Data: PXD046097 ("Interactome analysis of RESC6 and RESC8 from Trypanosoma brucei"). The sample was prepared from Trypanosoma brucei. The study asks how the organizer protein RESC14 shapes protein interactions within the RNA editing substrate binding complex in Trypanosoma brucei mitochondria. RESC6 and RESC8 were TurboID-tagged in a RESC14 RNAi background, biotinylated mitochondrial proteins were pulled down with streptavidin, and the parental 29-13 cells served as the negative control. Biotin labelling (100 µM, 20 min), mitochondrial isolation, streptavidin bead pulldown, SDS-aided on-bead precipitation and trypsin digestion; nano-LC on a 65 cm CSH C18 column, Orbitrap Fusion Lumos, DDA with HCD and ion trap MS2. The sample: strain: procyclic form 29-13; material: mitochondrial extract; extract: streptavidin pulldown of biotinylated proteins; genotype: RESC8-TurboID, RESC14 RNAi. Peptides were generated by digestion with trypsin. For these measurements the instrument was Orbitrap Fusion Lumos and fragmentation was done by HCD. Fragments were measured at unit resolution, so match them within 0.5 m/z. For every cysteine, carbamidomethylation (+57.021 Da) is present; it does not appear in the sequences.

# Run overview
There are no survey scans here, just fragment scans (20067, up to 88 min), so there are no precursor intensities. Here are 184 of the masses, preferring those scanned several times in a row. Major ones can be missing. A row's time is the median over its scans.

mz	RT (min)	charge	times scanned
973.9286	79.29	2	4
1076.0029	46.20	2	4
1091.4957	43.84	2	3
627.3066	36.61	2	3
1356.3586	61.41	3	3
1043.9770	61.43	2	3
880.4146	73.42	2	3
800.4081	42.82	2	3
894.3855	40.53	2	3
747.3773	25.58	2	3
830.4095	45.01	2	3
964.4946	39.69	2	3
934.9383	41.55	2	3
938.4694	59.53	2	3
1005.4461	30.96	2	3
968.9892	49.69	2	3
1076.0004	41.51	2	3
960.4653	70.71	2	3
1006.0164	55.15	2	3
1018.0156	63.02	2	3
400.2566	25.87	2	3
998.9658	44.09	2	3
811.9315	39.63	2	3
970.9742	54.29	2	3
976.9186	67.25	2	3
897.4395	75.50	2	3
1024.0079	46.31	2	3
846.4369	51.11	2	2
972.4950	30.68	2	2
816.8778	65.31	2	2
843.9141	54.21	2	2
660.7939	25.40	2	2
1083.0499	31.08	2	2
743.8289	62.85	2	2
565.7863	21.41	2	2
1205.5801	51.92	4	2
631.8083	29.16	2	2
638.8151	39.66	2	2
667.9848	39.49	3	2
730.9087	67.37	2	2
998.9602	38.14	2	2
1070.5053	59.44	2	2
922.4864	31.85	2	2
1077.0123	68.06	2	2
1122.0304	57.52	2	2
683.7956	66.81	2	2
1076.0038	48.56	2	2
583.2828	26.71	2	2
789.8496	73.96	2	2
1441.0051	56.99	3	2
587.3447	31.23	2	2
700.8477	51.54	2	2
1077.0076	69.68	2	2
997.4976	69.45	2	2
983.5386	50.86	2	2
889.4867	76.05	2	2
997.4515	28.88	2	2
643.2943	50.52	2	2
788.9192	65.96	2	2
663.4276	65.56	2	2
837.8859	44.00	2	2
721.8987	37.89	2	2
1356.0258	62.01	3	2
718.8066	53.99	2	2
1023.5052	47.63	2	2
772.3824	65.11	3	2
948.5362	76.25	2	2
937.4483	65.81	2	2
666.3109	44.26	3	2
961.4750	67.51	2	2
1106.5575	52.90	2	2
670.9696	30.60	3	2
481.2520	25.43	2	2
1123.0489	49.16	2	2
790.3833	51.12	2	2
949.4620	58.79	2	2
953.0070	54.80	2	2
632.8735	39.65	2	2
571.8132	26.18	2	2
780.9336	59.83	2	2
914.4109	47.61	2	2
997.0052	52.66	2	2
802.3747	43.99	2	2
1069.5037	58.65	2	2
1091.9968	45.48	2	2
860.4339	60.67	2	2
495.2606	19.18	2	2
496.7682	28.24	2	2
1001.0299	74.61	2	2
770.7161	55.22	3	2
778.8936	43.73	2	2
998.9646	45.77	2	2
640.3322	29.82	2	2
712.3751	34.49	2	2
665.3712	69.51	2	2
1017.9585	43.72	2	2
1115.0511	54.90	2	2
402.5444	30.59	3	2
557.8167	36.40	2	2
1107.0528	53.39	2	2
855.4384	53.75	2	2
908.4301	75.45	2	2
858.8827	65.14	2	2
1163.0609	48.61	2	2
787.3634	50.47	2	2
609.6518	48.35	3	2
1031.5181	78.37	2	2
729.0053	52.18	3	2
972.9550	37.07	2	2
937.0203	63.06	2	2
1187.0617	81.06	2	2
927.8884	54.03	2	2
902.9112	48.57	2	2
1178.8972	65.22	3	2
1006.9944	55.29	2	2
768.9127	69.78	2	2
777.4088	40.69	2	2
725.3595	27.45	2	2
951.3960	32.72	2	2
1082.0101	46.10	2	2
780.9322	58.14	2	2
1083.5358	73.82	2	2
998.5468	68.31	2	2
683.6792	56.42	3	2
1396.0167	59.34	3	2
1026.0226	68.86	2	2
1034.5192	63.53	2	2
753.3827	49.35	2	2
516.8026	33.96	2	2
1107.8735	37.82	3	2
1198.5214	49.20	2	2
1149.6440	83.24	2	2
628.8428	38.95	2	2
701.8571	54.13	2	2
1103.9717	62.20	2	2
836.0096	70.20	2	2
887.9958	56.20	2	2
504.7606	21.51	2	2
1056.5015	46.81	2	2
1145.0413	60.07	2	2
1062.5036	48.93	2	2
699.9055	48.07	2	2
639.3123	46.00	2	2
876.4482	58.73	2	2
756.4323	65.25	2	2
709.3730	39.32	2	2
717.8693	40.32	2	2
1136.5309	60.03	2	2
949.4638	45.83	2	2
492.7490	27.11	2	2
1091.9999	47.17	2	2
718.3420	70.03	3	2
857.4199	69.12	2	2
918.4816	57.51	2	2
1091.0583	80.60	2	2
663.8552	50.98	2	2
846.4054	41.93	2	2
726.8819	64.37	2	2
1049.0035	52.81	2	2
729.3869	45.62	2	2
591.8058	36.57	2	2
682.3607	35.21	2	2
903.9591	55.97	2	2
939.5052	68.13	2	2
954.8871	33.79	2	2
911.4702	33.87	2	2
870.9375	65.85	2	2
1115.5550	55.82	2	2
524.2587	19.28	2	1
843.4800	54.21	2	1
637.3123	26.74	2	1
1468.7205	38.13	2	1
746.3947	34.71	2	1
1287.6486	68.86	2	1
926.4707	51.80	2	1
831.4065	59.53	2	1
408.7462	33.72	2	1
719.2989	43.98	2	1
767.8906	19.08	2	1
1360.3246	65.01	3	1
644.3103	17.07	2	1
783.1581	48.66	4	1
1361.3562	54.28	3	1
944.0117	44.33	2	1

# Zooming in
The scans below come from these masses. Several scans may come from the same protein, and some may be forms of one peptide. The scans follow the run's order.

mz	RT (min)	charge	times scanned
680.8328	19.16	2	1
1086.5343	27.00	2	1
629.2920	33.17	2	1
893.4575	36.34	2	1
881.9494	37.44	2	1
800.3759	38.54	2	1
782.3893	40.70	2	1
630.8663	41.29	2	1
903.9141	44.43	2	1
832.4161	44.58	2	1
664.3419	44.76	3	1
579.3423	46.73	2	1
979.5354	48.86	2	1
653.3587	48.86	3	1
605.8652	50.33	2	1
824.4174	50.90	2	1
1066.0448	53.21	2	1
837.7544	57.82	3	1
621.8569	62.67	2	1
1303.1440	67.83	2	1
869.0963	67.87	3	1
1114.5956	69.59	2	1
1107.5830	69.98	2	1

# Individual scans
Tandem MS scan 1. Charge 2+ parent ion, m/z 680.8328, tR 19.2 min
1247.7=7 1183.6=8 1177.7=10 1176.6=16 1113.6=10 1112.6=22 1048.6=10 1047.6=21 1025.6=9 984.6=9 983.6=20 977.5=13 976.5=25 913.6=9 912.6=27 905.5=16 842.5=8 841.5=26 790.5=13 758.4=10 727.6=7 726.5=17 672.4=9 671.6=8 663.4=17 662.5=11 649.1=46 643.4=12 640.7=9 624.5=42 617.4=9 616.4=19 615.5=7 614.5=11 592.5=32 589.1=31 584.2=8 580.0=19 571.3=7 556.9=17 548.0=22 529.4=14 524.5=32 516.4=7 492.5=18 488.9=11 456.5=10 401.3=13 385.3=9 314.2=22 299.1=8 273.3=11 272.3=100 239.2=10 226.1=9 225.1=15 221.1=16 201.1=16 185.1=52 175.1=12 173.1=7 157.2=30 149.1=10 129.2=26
Best hit: IAEAADM(+15.99)NKEPR (confident)
Protein: Paraflagellar rod component (Tb10.6k15.0810, Q38A18)
Assignments:
157.2 a2 or y1-H2O
175.1 y1
185.1 b2
272.3 y2
314.2 b3
385.3 b4
401.3 y3
488.9 y8++
524.5 y9++
529.4 y4
571.3 b6
589.1 y10++
624.5 y11++
643.4 y5
790.5 y6
905.5 y7
976.5 y8
977.5 y8 M+1
1047.6 y9
1048.6 y9 M+1
1176.6 y10
1177.7 y10 M+1
1247.7 y11

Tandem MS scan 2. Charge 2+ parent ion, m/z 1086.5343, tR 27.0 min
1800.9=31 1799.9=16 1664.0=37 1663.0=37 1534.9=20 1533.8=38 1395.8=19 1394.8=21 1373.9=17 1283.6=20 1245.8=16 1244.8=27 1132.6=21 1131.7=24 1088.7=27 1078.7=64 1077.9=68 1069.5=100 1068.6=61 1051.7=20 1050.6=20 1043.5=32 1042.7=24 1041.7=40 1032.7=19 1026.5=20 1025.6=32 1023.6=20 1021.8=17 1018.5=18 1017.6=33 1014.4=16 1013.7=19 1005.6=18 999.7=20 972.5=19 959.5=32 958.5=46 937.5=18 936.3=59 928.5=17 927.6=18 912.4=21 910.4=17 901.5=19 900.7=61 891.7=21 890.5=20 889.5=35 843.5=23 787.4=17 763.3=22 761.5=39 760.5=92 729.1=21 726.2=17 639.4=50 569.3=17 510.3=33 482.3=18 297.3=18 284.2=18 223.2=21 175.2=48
Best hit: STIAHECELNKEPSCLKR (confident)
Protein: Paraflagellar rod component (Tb10.6k15.0810, Q38A18)
Assignments:
175.2 y1
284.2 b3-H2O
482.3 a5
510.3 b5
639.4 b6
760.5 y6
761.5 y6 M+1
889.5 y7
890.5 y7 M+1
891.7 y14-H2O++
900.7 y14++
910.4 b8-H2O
928.5 b8
936.3 y15++
999.7 y8-H2O or b17++
1017.6 y8
1018.5 y8 M+1
1023.6 b9-H2O
1077.9 precursor-H2O++
1131.7 y9
1132.6 y9 M+1
1244.8 y10
1245.8 y10 M+1
1283.6 b11
1373.9 y11
1394.8 b12-H2O
1395.8 b12-H2O M+1
1533.8 y12
1534.9 y12 M+1
1663.0 y13
1664.0 y13 M+1
1799.9 y14

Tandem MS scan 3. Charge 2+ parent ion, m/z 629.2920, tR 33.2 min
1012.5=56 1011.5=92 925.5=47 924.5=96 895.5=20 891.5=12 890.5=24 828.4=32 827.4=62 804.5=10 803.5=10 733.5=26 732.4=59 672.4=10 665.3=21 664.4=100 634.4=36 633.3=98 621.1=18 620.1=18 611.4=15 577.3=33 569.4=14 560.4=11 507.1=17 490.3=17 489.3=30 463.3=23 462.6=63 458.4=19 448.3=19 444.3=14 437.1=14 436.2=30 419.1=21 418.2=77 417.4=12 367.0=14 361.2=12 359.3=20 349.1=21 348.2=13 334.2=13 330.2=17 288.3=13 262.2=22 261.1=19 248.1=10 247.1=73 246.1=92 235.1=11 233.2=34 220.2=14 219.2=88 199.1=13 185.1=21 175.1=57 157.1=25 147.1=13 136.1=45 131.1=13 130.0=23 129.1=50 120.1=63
Best hit: VFSPYSSEDAR (confident)
Protein: Pyruvate dehydrogenase E1 component subunit beta (Tb03.30P12.440, Q57ZD2)
Assignments:
120.1 immonium F
136.1 immonium Y
157.1 y1-H2O
175.1 y1
219.2 a2
246.1 y2
334.2 b3
361.2 y3
490.3 y4
577.3 y5
664.4 y6
665.3 y6 M+1
827.4 y7
828.4 y7 M+1
924.5 y8
925.5 y8 M+1
1011.5 y9

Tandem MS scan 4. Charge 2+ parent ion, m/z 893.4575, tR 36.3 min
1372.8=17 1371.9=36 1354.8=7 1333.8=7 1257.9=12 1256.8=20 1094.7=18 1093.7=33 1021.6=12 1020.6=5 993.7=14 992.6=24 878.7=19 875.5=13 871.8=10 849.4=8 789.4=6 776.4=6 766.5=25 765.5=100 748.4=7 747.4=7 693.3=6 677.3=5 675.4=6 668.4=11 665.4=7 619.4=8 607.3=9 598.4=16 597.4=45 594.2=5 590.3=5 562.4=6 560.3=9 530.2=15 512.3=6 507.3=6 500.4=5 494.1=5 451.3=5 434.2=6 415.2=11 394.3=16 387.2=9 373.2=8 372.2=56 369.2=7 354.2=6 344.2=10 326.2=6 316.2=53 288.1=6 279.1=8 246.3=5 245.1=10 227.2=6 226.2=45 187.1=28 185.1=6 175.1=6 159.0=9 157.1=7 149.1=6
Best hit: ADEVDYTNLPAPKPQK (confident)
Protein: Uncharacterized protein (Tb10.6k15.2510, Q38AG1)
Assignments:
159.0 a2
187.1 b2
288.1 a3
316.2 b3
354.2 y3-H2O
372.2 y3
373.2 y3 M+1
387.2 a4
415.2 b4
500.4 y4
512.3 b5-H2O
530.2 b5
597.4 y5
598.4 y5 M+1
665.4 a6
668.4 y6
675.4 b6-H2O
693.3 b6
765.5 y7
766.5 y7 M+1
776.4 b7-H2O
878.7 y8
992.6 y9
993.7 y9 M+1
1021.6 b9
1093.7 y10
1094.7 y10 M+1
1256.8 y11
1257.9 y11 M+1
1354.8 y12-NH3
1371.9 y12
1372.8 y12 M+1

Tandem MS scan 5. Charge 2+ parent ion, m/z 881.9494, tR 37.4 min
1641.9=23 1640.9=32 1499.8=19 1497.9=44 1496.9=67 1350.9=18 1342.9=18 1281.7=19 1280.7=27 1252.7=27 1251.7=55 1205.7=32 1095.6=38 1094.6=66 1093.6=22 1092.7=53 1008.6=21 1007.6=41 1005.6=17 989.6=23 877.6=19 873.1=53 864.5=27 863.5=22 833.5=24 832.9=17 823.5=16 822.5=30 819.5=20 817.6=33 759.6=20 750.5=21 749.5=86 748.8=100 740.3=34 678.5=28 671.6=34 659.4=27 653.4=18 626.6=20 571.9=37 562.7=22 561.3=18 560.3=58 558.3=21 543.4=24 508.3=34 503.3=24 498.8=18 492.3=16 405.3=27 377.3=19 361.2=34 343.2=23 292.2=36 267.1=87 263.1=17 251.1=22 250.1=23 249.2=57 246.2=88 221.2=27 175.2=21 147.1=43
Best hit: EHPGHLSQQAGLFDVK (confident)
Protein: ATP synthase subunit p18, mitochondrial (Tb427.05.1710, P0DPG4)
Assignments:
147.1 y1
246.2 y2
249.2 b2-H2O
267.1 b2
343.2 y3-H2O
361.2 y3
503.3 y9++
508.3 y4
543.4 b10++
558.3 b5
571.9 b11++
653.4 b6-H2O
678.5 y6
740.3 b7-H2O
749.5 y7
750.5 y7 M+1
759.6 b14++
817.6 y15++
873.1 precursor-H2O++
877.6 y8
1005.6 y9
1092.7 y10
1093.6 y10 M+1
1205.7 y11
1342.9 y12
1496.9 y14
1497.9 y14 M+1
1499.8 b14-H2O

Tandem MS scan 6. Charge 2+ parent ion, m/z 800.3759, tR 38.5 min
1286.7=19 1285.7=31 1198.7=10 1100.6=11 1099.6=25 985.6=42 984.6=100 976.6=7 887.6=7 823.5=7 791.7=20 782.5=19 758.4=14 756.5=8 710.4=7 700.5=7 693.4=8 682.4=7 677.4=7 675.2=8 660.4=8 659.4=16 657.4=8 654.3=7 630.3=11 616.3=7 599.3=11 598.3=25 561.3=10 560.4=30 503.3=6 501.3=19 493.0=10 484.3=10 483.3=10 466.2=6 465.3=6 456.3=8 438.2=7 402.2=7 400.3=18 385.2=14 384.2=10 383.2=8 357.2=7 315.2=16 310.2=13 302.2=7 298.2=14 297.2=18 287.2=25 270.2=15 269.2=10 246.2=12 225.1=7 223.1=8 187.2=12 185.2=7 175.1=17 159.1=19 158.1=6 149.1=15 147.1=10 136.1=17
Best hit: QWSVDPEQETPQR (confident)
Protein: Uncharacterized protein (Tb09.160.0720, Q38FW7)
Assignments:
158.1 y1-NH3
159.1 immonium W
175.1 y1
287.2 a2
297.2 b2-H2O
315.2 b2
383.2 y3-NH3
384.2 b3-H2O
385.2 b3-NH3
400.3 y3
402.2 b3
483.3 b4-H2O or y4-H2O
484.3 b4-NH3 or y4-NH3
493.0 y8++
501.3 b4 or y4
598.3 b5-H2O
616.3 b5
630.3 y5
758.4 y6
791.7 precursor-H2O++
887.6 y7
984.6 y8
985.6 y8 M+1
1099.6 y9
1100.6 y9 M+1
1198.7 y10
1285.7 y11
1286.7 y11 M+1

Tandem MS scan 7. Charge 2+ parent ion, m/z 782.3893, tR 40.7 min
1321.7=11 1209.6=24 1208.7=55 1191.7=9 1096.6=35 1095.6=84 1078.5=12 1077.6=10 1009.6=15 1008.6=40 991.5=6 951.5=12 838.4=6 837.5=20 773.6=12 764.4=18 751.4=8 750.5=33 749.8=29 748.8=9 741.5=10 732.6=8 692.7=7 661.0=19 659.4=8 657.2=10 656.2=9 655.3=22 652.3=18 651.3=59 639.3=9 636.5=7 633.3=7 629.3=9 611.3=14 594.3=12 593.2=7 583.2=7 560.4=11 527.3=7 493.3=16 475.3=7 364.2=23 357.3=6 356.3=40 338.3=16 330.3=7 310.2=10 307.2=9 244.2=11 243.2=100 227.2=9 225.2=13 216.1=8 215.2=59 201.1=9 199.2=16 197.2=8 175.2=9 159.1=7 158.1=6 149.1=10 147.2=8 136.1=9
Best hit: ELILSGNSVGTEGCK (confident)
Protein: Paraflagellar rod component (Tb10.6k15.0810, Q38A18)
Assignments:
147.2 y1
215.2 a2
225.2 b2-H2O
243.2 b2
307.2 y2
338.3 b3-H2O
356.3 b3
357.3 b3 M+1
364.2 y3
475.3 y4-H2O
493.3 y4
594.3 y5
633.3 y6-H2O
651.3 y6
652.3 y6 M+1
750.5 y7
751.4 y7 M+1
773.6 precursor-H2O++
837.5 y8
838.4 y8 M+1
951.5 y9
991.5 y10-NH3
1008.6 y10
1009.6 y10 M+1
1077.6 y11-H2O
1078.5 y11-NH3
1095.6 y11
1096.6 y11 M+1
1191.7 y12-NH3
1208.7 y12
1209.6 y12 M+1
1321.7 y13

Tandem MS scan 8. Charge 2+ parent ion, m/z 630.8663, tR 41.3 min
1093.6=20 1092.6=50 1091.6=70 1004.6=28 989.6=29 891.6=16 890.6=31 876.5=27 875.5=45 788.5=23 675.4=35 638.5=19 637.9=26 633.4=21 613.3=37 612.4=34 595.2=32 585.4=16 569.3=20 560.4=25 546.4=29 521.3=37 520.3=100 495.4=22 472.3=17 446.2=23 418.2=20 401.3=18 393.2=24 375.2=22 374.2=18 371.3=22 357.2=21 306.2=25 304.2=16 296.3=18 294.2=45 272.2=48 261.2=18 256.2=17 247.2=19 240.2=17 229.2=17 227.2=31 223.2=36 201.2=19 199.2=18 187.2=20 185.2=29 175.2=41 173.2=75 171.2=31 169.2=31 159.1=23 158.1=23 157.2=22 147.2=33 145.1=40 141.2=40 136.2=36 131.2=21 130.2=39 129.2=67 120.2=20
Best hit: TAVVEKIPEFK (confident)
Protein: Uncharacterized protein (Tb10.6k15.2510, Q38AG1)
Assignments:
120.2 immonium F
129.2 y1-H2O
145.1 a2
147.2 y1
173.2 b2
272.2 b3
294.2 y2
371.3 b4
472.3 a5
495.4 y8++
520.3 y4
521.3 y4 M+1
633.4 y5
890.6 y7
891.6 y7 M+1
989.6 y8

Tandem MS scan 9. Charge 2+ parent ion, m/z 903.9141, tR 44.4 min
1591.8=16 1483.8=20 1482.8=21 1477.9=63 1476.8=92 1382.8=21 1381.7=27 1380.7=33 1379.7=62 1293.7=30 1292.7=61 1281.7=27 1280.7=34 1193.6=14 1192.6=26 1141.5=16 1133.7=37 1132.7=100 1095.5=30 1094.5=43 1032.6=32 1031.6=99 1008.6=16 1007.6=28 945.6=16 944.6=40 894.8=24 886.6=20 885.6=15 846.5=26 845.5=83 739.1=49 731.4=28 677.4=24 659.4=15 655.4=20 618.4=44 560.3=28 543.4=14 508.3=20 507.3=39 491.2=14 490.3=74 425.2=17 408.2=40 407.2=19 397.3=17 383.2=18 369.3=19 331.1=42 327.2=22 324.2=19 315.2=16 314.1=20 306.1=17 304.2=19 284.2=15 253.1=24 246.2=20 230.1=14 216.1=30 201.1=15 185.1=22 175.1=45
Best hit: TNDPSCTSVNLQWER (confident)
Protein: Paraflagellar rod component (Tb10.6k15.0810, Q38A18)
Assignments:
175.1 y1
216.1 b2
304.2 y2
314.1 b3-NH3
331.1 b3
490.3 y3
491.2 y3 M+1
618.4 y4
731.4 y5
739.1 y12++
845.5 y6
846.5 y6 M+1
944.6 y7
945.6 y7 M+1
1031.6 y8
1032.6 y8 M+1
1132.7 y9
1133.7 y9 M+1
1292.7 y10
1293.7 y10 M+1
1379.7 y11
1380.7 y11 M+1
1476.8 y12
1477.9 y12 M+1
1591.8 y13

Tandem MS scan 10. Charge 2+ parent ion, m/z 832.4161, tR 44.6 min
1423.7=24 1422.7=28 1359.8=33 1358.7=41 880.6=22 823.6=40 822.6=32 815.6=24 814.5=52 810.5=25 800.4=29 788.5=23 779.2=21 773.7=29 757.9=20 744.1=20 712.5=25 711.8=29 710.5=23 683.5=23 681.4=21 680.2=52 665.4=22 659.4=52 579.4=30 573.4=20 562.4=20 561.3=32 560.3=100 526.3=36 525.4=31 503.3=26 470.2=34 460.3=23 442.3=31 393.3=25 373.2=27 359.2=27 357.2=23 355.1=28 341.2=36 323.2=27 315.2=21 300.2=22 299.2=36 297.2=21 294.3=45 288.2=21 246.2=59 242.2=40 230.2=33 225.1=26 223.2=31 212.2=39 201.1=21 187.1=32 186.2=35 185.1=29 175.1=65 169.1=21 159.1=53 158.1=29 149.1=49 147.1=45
Best hit: LKPNEESWTWVM(+15.99)K (confident)
Protein: ATP synthase subunit p18, mitochondrial (Tb427.05.1710, P0DPG4)
Assignments:
147.1 y1
159.1 immonium W
225.1 b2-NH3
242.2 b2
294.3 y2
393.3 y3
579.4 y4
680.2 y5
681.4 y5 M+1
711.8 y11++
823.6 precursor-H2O++
1422.7 y11
1423.7 y11 M+1

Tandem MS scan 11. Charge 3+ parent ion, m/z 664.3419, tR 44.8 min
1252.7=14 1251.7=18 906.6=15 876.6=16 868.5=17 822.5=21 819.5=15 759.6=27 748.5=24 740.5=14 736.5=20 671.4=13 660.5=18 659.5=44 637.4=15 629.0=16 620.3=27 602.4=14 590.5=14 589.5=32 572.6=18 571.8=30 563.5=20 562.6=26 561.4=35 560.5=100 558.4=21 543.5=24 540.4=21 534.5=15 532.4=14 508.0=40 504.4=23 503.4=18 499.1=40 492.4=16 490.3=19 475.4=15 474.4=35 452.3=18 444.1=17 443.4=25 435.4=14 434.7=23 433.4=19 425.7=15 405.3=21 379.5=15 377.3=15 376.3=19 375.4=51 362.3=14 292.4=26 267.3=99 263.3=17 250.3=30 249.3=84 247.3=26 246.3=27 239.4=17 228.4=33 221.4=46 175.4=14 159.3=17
Against scan 5, this peptide measures about 228.12 Da heavier. Recurring here: scan 5's b2, b5, b11++ and b14++. Moved by the same mass: that scan's y1 to 375.4 (y3 here), y2 to 474.4 (y4 here), y3 to 589.5 (y5 here), y4 to 736.5 (y6 here), y6 to 906.6 (y8 here).
Best hit: EHPGHLSQQAGLFDVKVE (confident)
Protein: ATP synthase subunit p18, mitochondrial (Tb427.05.1710, P0DPG4)
Assignments:
247.3 y2
249.3 b2-H2O
267.3 b2
375.4 y3
444.1 b8++
474.4 y4
475.4 y4 M+1
499.1 b9-H2O++
508.0 b9++
540.4 b5-H2O
543.5 b10++ or y15+++
558.4 b5
571.8 b11++
589.5 y5
590.5 y5 M+1
671.4 b6
736.5 y6
740.5 b7-H2O
759.6 b14++
868.5 b8-H2O
906.6 y8

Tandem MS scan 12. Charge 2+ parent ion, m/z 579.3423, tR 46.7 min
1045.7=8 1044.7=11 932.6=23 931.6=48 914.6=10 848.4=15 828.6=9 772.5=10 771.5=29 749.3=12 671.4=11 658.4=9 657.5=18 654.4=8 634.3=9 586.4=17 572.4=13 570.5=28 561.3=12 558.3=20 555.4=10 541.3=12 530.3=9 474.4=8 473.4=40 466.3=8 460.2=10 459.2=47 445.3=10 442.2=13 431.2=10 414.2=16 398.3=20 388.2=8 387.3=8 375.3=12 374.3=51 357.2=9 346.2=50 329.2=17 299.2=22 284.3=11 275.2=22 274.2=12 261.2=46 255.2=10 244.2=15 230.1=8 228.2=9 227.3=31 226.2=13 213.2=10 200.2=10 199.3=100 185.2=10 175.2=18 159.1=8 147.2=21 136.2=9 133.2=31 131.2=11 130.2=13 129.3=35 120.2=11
Best hit: ILCNALVLNK (confident)
Protein: Paraflagellar rod component (Tb10.6k15.0810, Q38A18)
Assignments:
129.3 y1-H2O
147.2 y1
199.3 a2
227.3 b2
244.2 y2-NH3
261.2 y2
374.3 y3
375.3 y3 M+1
387.3 b3
466.3 y8++
473.4 y4
474.4 y4 M+1
555.4 b5-NH3
570.5 precursor-H2O++
572.4 b5
586.4 y5
657.5 y6
658.4 y6 M+1
771.5 y7
772.5 y7 M+1
914.6 y8-NH3
931.6 y8
932.6 y8 M+1
1044.7 y9
1045.7 y9 M+1

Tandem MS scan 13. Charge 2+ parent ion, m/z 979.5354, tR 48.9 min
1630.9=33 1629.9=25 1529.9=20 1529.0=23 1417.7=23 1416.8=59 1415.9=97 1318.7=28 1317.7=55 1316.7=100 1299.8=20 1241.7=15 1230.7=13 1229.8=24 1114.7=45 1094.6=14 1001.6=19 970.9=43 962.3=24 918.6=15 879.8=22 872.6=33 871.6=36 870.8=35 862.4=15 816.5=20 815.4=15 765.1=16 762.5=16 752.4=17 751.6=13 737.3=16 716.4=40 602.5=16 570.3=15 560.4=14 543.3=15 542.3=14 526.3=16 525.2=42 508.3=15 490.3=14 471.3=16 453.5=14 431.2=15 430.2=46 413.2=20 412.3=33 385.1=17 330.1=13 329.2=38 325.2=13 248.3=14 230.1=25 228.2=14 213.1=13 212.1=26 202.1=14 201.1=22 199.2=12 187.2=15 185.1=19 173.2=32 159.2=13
Best hit: TVQTIVSDIENRPASVTK (confident)
Protein: Paraflagellar rod component (Tb10.6k15.0810, Q38A18)
Assignments:
173.2 a2
201.1 b2
230.1 y2-H2O
248.3 y2
329.2 b3
412.3 b4-H2O
430.2 b4
431.2 b4 M+1
543.3 b5
602.5 y6
765.1 y14++
815.4 y15++
816.5 a8
872.6 y8
879.8 y16++
970.9 precursor-H2O++
1001.6 y9
1114.7 y10
1229.8 y11
1230.7 y11 M+1
1299.8 y12-NH3
1316.7 y12
1317.7 y12 M+1
1415.9 y13
1416.8 y13 M+1
1529.0 y14
1529.9 y14 M+1
1629.9 y15

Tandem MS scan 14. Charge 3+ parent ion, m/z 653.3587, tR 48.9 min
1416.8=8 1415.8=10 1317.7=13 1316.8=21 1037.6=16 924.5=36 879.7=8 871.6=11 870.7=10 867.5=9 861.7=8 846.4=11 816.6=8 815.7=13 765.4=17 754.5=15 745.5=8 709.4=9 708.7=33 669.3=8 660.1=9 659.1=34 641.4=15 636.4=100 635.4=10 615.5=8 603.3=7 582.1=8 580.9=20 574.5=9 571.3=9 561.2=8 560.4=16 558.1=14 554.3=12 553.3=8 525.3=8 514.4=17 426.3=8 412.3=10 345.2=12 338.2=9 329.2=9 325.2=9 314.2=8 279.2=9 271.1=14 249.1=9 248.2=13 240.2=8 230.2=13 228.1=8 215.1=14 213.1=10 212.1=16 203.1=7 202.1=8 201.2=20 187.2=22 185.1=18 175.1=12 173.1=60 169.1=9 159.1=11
The same neutral mass as scan 13, in a different charge state and at about the same time. Recurring here: scan 13's b2, b3, y2, y12, y13, y14++, y15++ and y16++.
Best hit: TVQTIVSDIENRPASVTK (fairly confident)
Protein: Paraflagellar rod component (Tb10.6k15.0810, Q38A18)
Assignments:
173.1 a2
201.2 b2
230.2 y2-H2O
248.2 y2
329.2 b3
412.3 b4-H2O
525.3 b5-H2O
558.1 y10++
615.5 y11++
659.1 y12++
708.7 y13++
765.4 y14++
815.7 y15++
870.7 y16-H2O++
879.7 y16++
1316.8 y12
1317.7 y12 M+1
1415.8 y13
1416.8 y13 M+1

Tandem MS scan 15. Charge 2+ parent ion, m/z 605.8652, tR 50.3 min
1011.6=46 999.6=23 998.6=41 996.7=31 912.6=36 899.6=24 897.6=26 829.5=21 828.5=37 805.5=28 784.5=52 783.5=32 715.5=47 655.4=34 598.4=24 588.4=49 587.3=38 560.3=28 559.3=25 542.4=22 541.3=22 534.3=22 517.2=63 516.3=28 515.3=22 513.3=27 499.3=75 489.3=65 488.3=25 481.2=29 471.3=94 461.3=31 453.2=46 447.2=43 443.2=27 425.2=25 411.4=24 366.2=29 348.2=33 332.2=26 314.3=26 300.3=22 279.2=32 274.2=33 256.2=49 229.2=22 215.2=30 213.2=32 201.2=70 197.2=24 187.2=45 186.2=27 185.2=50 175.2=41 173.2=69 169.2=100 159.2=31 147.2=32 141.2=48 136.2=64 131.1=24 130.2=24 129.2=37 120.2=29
Best hit: VLTLEGNPVLR (fairly confident)
Protein: Leucine-rich repeat protein (LRRP) (Tb10.70.0920, Q38B07)
Assignments:
175.2 y1
185.2 a2
213.2 b2
314.3 b3
598.4 y5
655.4 y6
784.5 y7
897.6 y8
998.6 y9
999.6 y9 M+1

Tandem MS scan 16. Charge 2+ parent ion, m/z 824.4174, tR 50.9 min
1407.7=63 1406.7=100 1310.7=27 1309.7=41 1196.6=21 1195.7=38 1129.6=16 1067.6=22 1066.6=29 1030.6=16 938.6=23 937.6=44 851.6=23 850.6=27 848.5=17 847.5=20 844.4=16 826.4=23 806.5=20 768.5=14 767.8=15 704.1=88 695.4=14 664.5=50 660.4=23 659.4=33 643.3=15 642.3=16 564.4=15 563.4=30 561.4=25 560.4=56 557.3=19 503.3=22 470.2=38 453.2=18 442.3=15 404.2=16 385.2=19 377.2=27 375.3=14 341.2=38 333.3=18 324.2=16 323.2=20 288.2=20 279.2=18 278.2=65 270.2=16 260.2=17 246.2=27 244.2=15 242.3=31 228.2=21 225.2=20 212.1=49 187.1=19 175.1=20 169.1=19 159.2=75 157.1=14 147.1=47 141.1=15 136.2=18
Compared with scan 10, the neutral mass is about 16.00 Da lighter. The peaks in common include that scan's b2 and y1. Moved by the same mass: scan 10's y2 to 278.2, y3 to 377.2, y4 to 563.4, y5 to 664.5, y11 to 1406.7.
Best hit: LKPNEESWTWVMK (confident)
Protein: ATP synthase subunit p18, mitochondrial (Tb427.05.1710, P0DPG4)
Assignments:
147.1 y1
159.2 immonium W
225.2 b2-NH3
242.3 b2
260.2 y2-H2O
278.2 y2
377.2 y3
453.2 b4
563.4 y4
664.5 y5
704.1 y11++
850.6 y6
937.6 y7
938.6 y7 M+1
1066.6 y8
1195.7 y9
1196.6 y9 M+1
1309.7 y10
1310.7 y10 M+1
1406.7 y11
1407.7 y11 M+1

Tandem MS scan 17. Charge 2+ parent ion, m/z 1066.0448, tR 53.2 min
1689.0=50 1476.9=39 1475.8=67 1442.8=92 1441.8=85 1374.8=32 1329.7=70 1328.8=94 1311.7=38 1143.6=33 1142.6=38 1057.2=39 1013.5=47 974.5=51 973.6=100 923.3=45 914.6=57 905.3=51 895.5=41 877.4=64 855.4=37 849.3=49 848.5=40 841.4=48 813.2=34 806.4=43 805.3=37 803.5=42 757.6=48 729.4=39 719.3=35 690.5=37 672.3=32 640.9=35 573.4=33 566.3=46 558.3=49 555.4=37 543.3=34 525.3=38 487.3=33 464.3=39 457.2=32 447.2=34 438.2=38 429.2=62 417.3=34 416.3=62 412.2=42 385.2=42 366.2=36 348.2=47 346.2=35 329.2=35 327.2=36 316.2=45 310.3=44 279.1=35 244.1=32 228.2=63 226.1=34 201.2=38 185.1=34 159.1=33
Best hit: DKTVFVLGEEVGQYQGAYK (confident)
Protein: Pyruvate dehydrogenase E1 component subunit beta (Tb03.30P12.440, Q57ZD2)
Assignments:
244.1 b2
310.3 y2
438.2 y4
566.3 y5
573.4 b5-H2O
690.5 b6
729.4 y6
803.5 b7
914.6 y8
1013.5 y9
1057.2 precursor-H2O++
1142.6 y10
1143.6 y10 M+1
1328.8 y12
1329.7 y12 M+1
1441.8 y13
1442.8 y13 M+1

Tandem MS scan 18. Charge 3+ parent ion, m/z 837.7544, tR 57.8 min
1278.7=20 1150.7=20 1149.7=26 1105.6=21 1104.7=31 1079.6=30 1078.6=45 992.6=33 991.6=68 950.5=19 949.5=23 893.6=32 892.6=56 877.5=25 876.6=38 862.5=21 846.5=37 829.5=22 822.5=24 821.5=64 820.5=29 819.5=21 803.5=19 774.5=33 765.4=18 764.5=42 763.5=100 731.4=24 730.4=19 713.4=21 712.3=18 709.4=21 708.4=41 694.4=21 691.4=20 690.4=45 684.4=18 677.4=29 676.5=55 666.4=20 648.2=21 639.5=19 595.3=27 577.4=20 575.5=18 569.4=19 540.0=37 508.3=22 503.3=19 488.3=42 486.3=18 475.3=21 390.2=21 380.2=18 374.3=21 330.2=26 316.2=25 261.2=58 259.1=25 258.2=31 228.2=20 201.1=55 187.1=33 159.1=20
Best hit: EIHQSLLAGEAEELDISGMNINK (confident)
Protein: Paraflagellar rod component (Tb10.6k15.0810, Q38A18)
Assignments:
261.2 y2
374.3 y3
380.2 b3
475.3 b9++
488.3 y4
508.3 b4
540.0 b10++
575.5 b11++
577.4 b5-H2O
595.3 b5
676.5 y6
677.4 y6 M+1
690.4 b6-H2O
708.4 b6
709.4 b6 M+1
763.5 y7
764.5 y7 M+1
803.5 b7-H2O
821.5 b7
822.5 b7 M+1
876.6 y8
877.5 y8 M+1
892.6 b8
893.6 b8 M+1
949.5 b9
991.6 y9
992.6 y9 M+1
1078.6 b10
1079.6 b10 M+1
1104.7 y10
1105.6 y10 M+1
1149.7 b11
1150.7 b11 M+1
1278.7 b12

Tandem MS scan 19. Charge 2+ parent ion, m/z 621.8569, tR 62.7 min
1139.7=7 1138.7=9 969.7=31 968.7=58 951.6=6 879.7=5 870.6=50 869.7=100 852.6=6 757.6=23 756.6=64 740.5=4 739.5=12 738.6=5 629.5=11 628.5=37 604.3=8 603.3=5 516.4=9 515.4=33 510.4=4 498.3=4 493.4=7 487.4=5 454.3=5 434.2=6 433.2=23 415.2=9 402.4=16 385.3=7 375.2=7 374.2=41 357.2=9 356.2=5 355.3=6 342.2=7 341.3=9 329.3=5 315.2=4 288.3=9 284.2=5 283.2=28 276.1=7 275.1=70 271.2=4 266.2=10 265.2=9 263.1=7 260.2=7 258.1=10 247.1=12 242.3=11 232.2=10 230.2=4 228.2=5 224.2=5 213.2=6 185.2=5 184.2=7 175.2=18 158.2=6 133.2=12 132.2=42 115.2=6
Best hit: NCVLQILNLR (confident)
Protein: Paraflagellar rod component (Tb10.6k15.0810, Q38A18)
Assignments:
158.2 y1-NH3
175.2 y1
247.1 a2
258.1 b2-NH3
271.2 y2-NH3
275.1 b2
288.3 y2
357.2 b3-NH3
374.2 b3
375.2 b3 M+1
385.3 y3-NH3
402.4 y3
487.4 b4
498.3 y4-NH3
515.4 y4
516.4 y4 M+1
628.5 y5
629.5 y5 M+1
738.6 y6-H2O
739.5 y6-NH3
740.5 y6-NH3 M+1
756.6 y6
757.6 y6 M+1
852.6 y7-NH3
869.7 y7
870.6 y7 M+1
951.6 y8-NH3
968.7 y8
969.7 y8 M+1

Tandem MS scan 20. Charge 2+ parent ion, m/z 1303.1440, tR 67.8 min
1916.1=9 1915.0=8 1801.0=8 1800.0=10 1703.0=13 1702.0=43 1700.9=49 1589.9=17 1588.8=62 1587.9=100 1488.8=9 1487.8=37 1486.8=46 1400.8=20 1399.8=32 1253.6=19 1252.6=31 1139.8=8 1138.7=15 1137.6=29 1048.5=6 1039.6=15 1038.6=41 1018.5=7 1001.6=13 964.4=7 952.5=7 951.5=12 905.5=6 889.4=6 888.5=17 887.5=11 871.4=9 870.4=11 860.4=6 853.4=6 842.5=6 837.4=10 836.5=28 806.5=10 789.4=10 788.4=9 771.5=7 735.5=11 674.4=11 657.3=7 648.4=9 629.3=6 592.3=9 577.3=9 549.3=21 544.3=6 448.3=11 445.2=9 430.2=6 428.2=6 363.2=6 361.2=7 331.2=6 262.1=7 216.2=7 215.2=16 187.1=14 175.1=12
Best hit: TLFNTNDVITSFDVSDTSVTSSVR (confident)
Protein: Paraflagellar rod component (Tb10.6k15.0810, Q38A18)
Assignments:
175.1 y1
187.1 a2
215.2 b2
361.2 y3
430.2 y4-H2O
448.3 y4
549.3 y5
577.3 b5
648.4 y6
674.4 b6-NH3
735.5 y7
788.4 b7-H2O
789.4 b7-NH3
806.5 b7
836.5 y8
837.4 y8 M+1
887.5 b8-H2O
888.5 b8-NH3
889.4 b8-NH3 M+1
905.5 b8
951.5 y9
952.5 y9 M+1
1001.6 b9-NH3
1018.5 b9
1038.6 y10
1039.6 y10 M+1
1137.6 y11
1138.7 y11 M+1
1252.6 y12
1253.6 y12 M+1
1399.8 y13
1400.8 y13 M+1
1486.8 y14
1487.8 y14 M+1
1587.9 y15
1588.8 y15 M+1
1700.9 y16
1702.0 y16 M+1
1800.0 y17
1801.0 y17 M+1
1915.0 y18
1916.1 y18 M+1

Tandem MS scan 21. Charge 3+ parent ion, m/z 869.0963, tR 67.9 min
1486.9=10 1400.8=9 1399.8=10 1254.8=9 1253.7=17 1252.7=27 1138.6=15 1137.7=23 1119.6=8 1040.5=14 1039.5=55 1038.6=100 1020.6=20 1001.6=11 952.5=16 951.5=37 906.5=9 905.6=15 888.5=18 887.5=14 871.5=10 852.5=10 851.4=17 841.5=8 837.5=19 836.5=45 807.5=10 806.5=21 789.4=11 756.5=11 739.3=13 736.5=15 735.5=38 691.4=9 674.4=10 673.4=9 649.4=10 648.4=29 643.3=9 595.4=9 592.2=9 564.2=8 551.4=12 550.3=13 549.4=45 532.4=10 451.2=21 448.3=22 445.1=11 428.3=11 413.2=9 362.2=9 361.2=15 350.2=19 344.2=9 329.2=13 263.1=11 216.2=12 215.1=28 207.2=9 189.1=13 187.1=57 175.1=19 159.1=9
The same neutral mass as scan 20, at another charge and at about the same time. Recurring here: scan 20's y6, y7, y8, y9, y10, y11, y13 and y14.
Best hit: TLFNTNDVITSFDVSDTSVTSSVR (confident)
Protein: Paraflagellar rod component (Tb10.6k15.0810, Q38A18)
Assignments:
175.1 y1
187.1 a2
215.1 b2
344.2 b3-H2O or y3-NH3
361.2 y3
448.3 y4
532.4 y5-NH3
549.4 y5
550.3 y5 M+1
648.4 y6
649.4 y6 M+1
673.4 b6-H2O
674.4 b6-NH3
691.4 b6
735.5 y7
736.5 y7 M+1
789.4 b7-NH3
806.5 b7
807.5 b7 M+1
836.5 y8
837.5 y8 M+1
887.5 b8-H2O
888.5 b8-NH3
905.6 b8
906.5 b8 M+1
951.5 y9
952.5 y9 M+1
1001.6 b9-NH3
1038.6 y10
1039.5 y10 M+1
1119.6 b10
1137.7 y11
1138.6 y11 M+1
1252.7 y12 or y23++
1399.8 y13
1400.8 y13 M+1
1486.9 y14

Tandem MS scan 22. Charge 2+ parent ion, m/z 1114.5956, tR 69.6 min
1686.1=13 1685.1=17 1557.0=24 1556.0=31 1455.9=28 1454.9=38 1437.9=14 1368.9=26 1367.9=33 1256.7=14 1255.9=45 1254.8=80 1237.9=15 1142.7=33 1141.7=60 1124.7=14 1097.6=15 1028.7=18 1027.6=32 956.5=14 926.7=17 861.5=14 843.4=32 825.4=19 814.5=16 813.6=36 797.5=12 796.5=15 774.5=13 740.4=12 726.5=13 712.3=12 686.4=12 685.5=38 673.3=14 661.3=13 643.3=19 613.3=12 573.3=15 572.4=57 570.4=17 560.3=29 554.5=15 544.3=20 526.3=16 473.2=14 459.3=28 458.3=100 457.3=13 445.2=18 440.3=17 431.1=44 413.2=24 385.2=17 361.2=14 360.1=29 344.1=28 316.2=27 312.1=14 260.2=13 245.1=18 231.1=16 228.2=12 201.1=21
Best hit: IDDEAETSILNTLQLNPTIK (confident)
Protein: Paraflagellar rod component (Tb10.6k15.0810, Q38A18)
Assignments:
201.1 a2
260.2 y2
316.2 a3
344.1 b3
440.3 y4-H2O
445.2 a4
458.3 y4
459.3 y4 M+1
473.2 b4
526.3 b5-H2O
544.3 b5
572.4 y5
573.3 y5 M+1
673.3 b6
685.5 y6
686.4 y6 M+1
774.5 b7
796.5 y7-NH3
813.6 y7
814.5 y7 M+1
843.4 b8-H2O
861.5 b8
926.7 y8
956.5 b9-H2O
1027.6 y9
1028.7 y9 M+1
1124.7 y10-NH3
1141.7 y10
1142.7 y10 M+1
1237.9 y11-NH3
1254.8 y11
1255.9 y11 M+1
1367.9 y12
1368.9 y12 M+1
1437.9 y13-NH3
1454.9 y13
1455.9 y13 M+1
1556.0 y14
1557.0 y14 M+1
1685.1 y15
1686.1 y15 M+1

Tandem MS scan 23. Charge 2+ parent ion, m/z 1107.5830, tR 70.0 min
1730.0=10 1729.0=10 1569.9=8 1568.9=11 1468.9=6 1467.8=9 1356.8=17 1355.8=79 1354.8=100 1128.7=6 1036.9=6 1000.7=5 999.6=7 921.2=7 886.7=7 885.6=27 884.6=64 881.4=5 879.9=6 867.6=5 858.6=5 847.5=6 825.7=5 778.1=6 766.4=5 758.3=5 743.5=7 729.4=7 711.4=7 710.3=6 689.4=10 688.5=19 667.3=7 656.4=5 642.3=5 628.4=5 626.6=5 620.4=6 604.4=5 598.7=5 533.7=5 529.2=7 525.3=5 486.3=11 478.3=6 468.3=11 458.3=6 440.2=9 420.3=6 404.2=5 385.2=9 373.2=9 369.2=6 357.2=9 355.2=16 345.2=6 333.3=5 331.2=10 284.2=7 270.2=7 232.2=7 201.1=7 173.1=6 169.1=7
Best hit: TVTALCTIPEEDPVPLFVGR (confident)
Protein: Uncharacterized protein (Tb09.160.0720, Q38FW7)
Assignments:
173.1 a2
201.1 b2
232.2 y2
284.2 b3-H2O
331.2 y3
345.2 a4
355.2 b4-H2O
373.2 b4
458.3 a5
468.3 b5-H2O
478.3 y4
486.3 b5
628.4 b6-H2O
688.5 y6
689.4 y6 M+1
729.4 b7-H2O
867.6 y8-NH3
884.6 y8
885.6 y8 M+1
999.6 y9
1000.7 y9 M+1
1128.7 y10
1354.8 y12
1355.8 y12 M+1
1467.8 y13
1468.9 y13 M+1
1568.9 y14
1569.9 y14 M+1
1729.0 y15
1730.0 y15 M+1

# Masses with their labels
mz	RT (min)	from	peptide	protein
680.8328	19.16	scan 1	IAEAADM(+15.99)NKEPR	Paraflagellar rod component (Q38A18)
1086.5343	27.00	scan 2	STIAHECELNKEPSCLKR	Paraflagellar rod component (Q38A18)
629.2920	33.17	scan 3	VFSPYSSEDAR	Tb03.30P12.440
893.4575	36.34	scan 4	ADEVDYTNLPAPKPQK	Uncharacterized protein (Q38AG1)
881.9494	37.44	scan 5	EHPGHLSQQAGLFDVK	Tb427.05.1710
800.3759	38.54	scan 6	QWSVDPEQETPQR	Uncharacterized protein (Q38FW7)
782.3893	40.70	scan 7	ELILSGNSVGTEGCK	Paraflagellar rod component (Q38A18)
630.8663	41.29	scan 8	TAVVEKIPEFK	Uncharacterized protein (Q38AG1)
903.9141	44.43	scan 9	TNDPSCTSVNLQWER	Paraflagellar rod component (Q38A18)
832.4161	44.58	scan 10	LKPNEESWTWVM(+15.99)K	Tb427.05.1710
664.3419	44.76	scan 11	EHPGHLSQQAGLFDVKVE	Tb427.05.1710
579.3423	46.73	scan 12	ILCNALVLNK	Paraflagellar rod component (Q38A18)
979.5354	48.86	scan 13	TVQTIVSDIENRPASVTK	Paraflagellar rod component (Q38A18)
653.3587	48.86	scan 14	TVQTIVSDIENRPASVTK	Paraflagellar rod component (Q38A18)
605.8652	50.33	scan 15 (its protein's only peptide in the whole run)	VLTLEGNPVLR	Leucine-rich repeat protein (LRRP) (Q38B07) (rests on one peptide)
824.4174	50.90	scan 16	LKPNEESWTWVMK	Tb427.05.1710
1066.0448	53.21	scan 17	DKTVFVLGEEVGQYQGAYK	Tb03.30P12.440
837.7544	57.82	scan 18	EIHQSLLAGEAEELDISGMNINK	Paraflagellar rod component (Q38A18)
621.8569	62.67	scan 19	NCVLQILNLR	Paraflagellar rod component (Q38A18)
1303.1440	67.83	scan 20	TLFNTNDVITSFDVSDTSVTSSVR	Paraflagellar rod component (Q38A18)
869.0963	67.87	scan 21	TLFNTNDVITSFDVSDTSVTSSVR	Paraflagellar rod component (Q38A18)
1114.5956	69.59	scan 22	IDDEAETSILNTLQLNPTIK	Paraflagellar rod component (Q38A18)
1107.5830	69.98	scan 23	TVTALCTIPEEDPVPLFVGR	Uncharacterized protein (Q38FW7)

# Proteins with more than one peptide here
- Scans 1, 2, 7, 9, 12, 13, 14, 18, 19, 20, 21 and 22: 10 peptides of Paraflagellar rod component (Tb10.6k15.0810, Q38A18). These scans cover residues 134-156, 251-292, 299-313, 398-417, 446-463, 482-491, 595-606, 656-670 and 709-718 of its 1082 residues.
- Scans 3 and 17: 2 peptides of Pyruvate dehydrogenase E1 component subunit beta (Tb03.30P12.440, Q57ZD2). These scans cover residues 40-58 and 164-174 of its 348 residues.
- Scans 4 and 8: 2 peptides of Uncharacterized protein (Tb10.6k15.2510, Q38AG1). These scans cover residues 87-97 and 209-224 of its 255 residues.
- Scans 5, 10, 11 and 16: 3 peptides of ATP synthase subunit p18, mitochondrial (Tb427.05.1710, P0DPG4). These scans cover residues 113-125 and 171-188 of its 188 residues.
- Scans 6 and 23: 2 peptides of Uncharacterized protein (Tb09.160.0720, Q38FW7). These scans cover residues 5-24 and 76-88 of its 569 residues.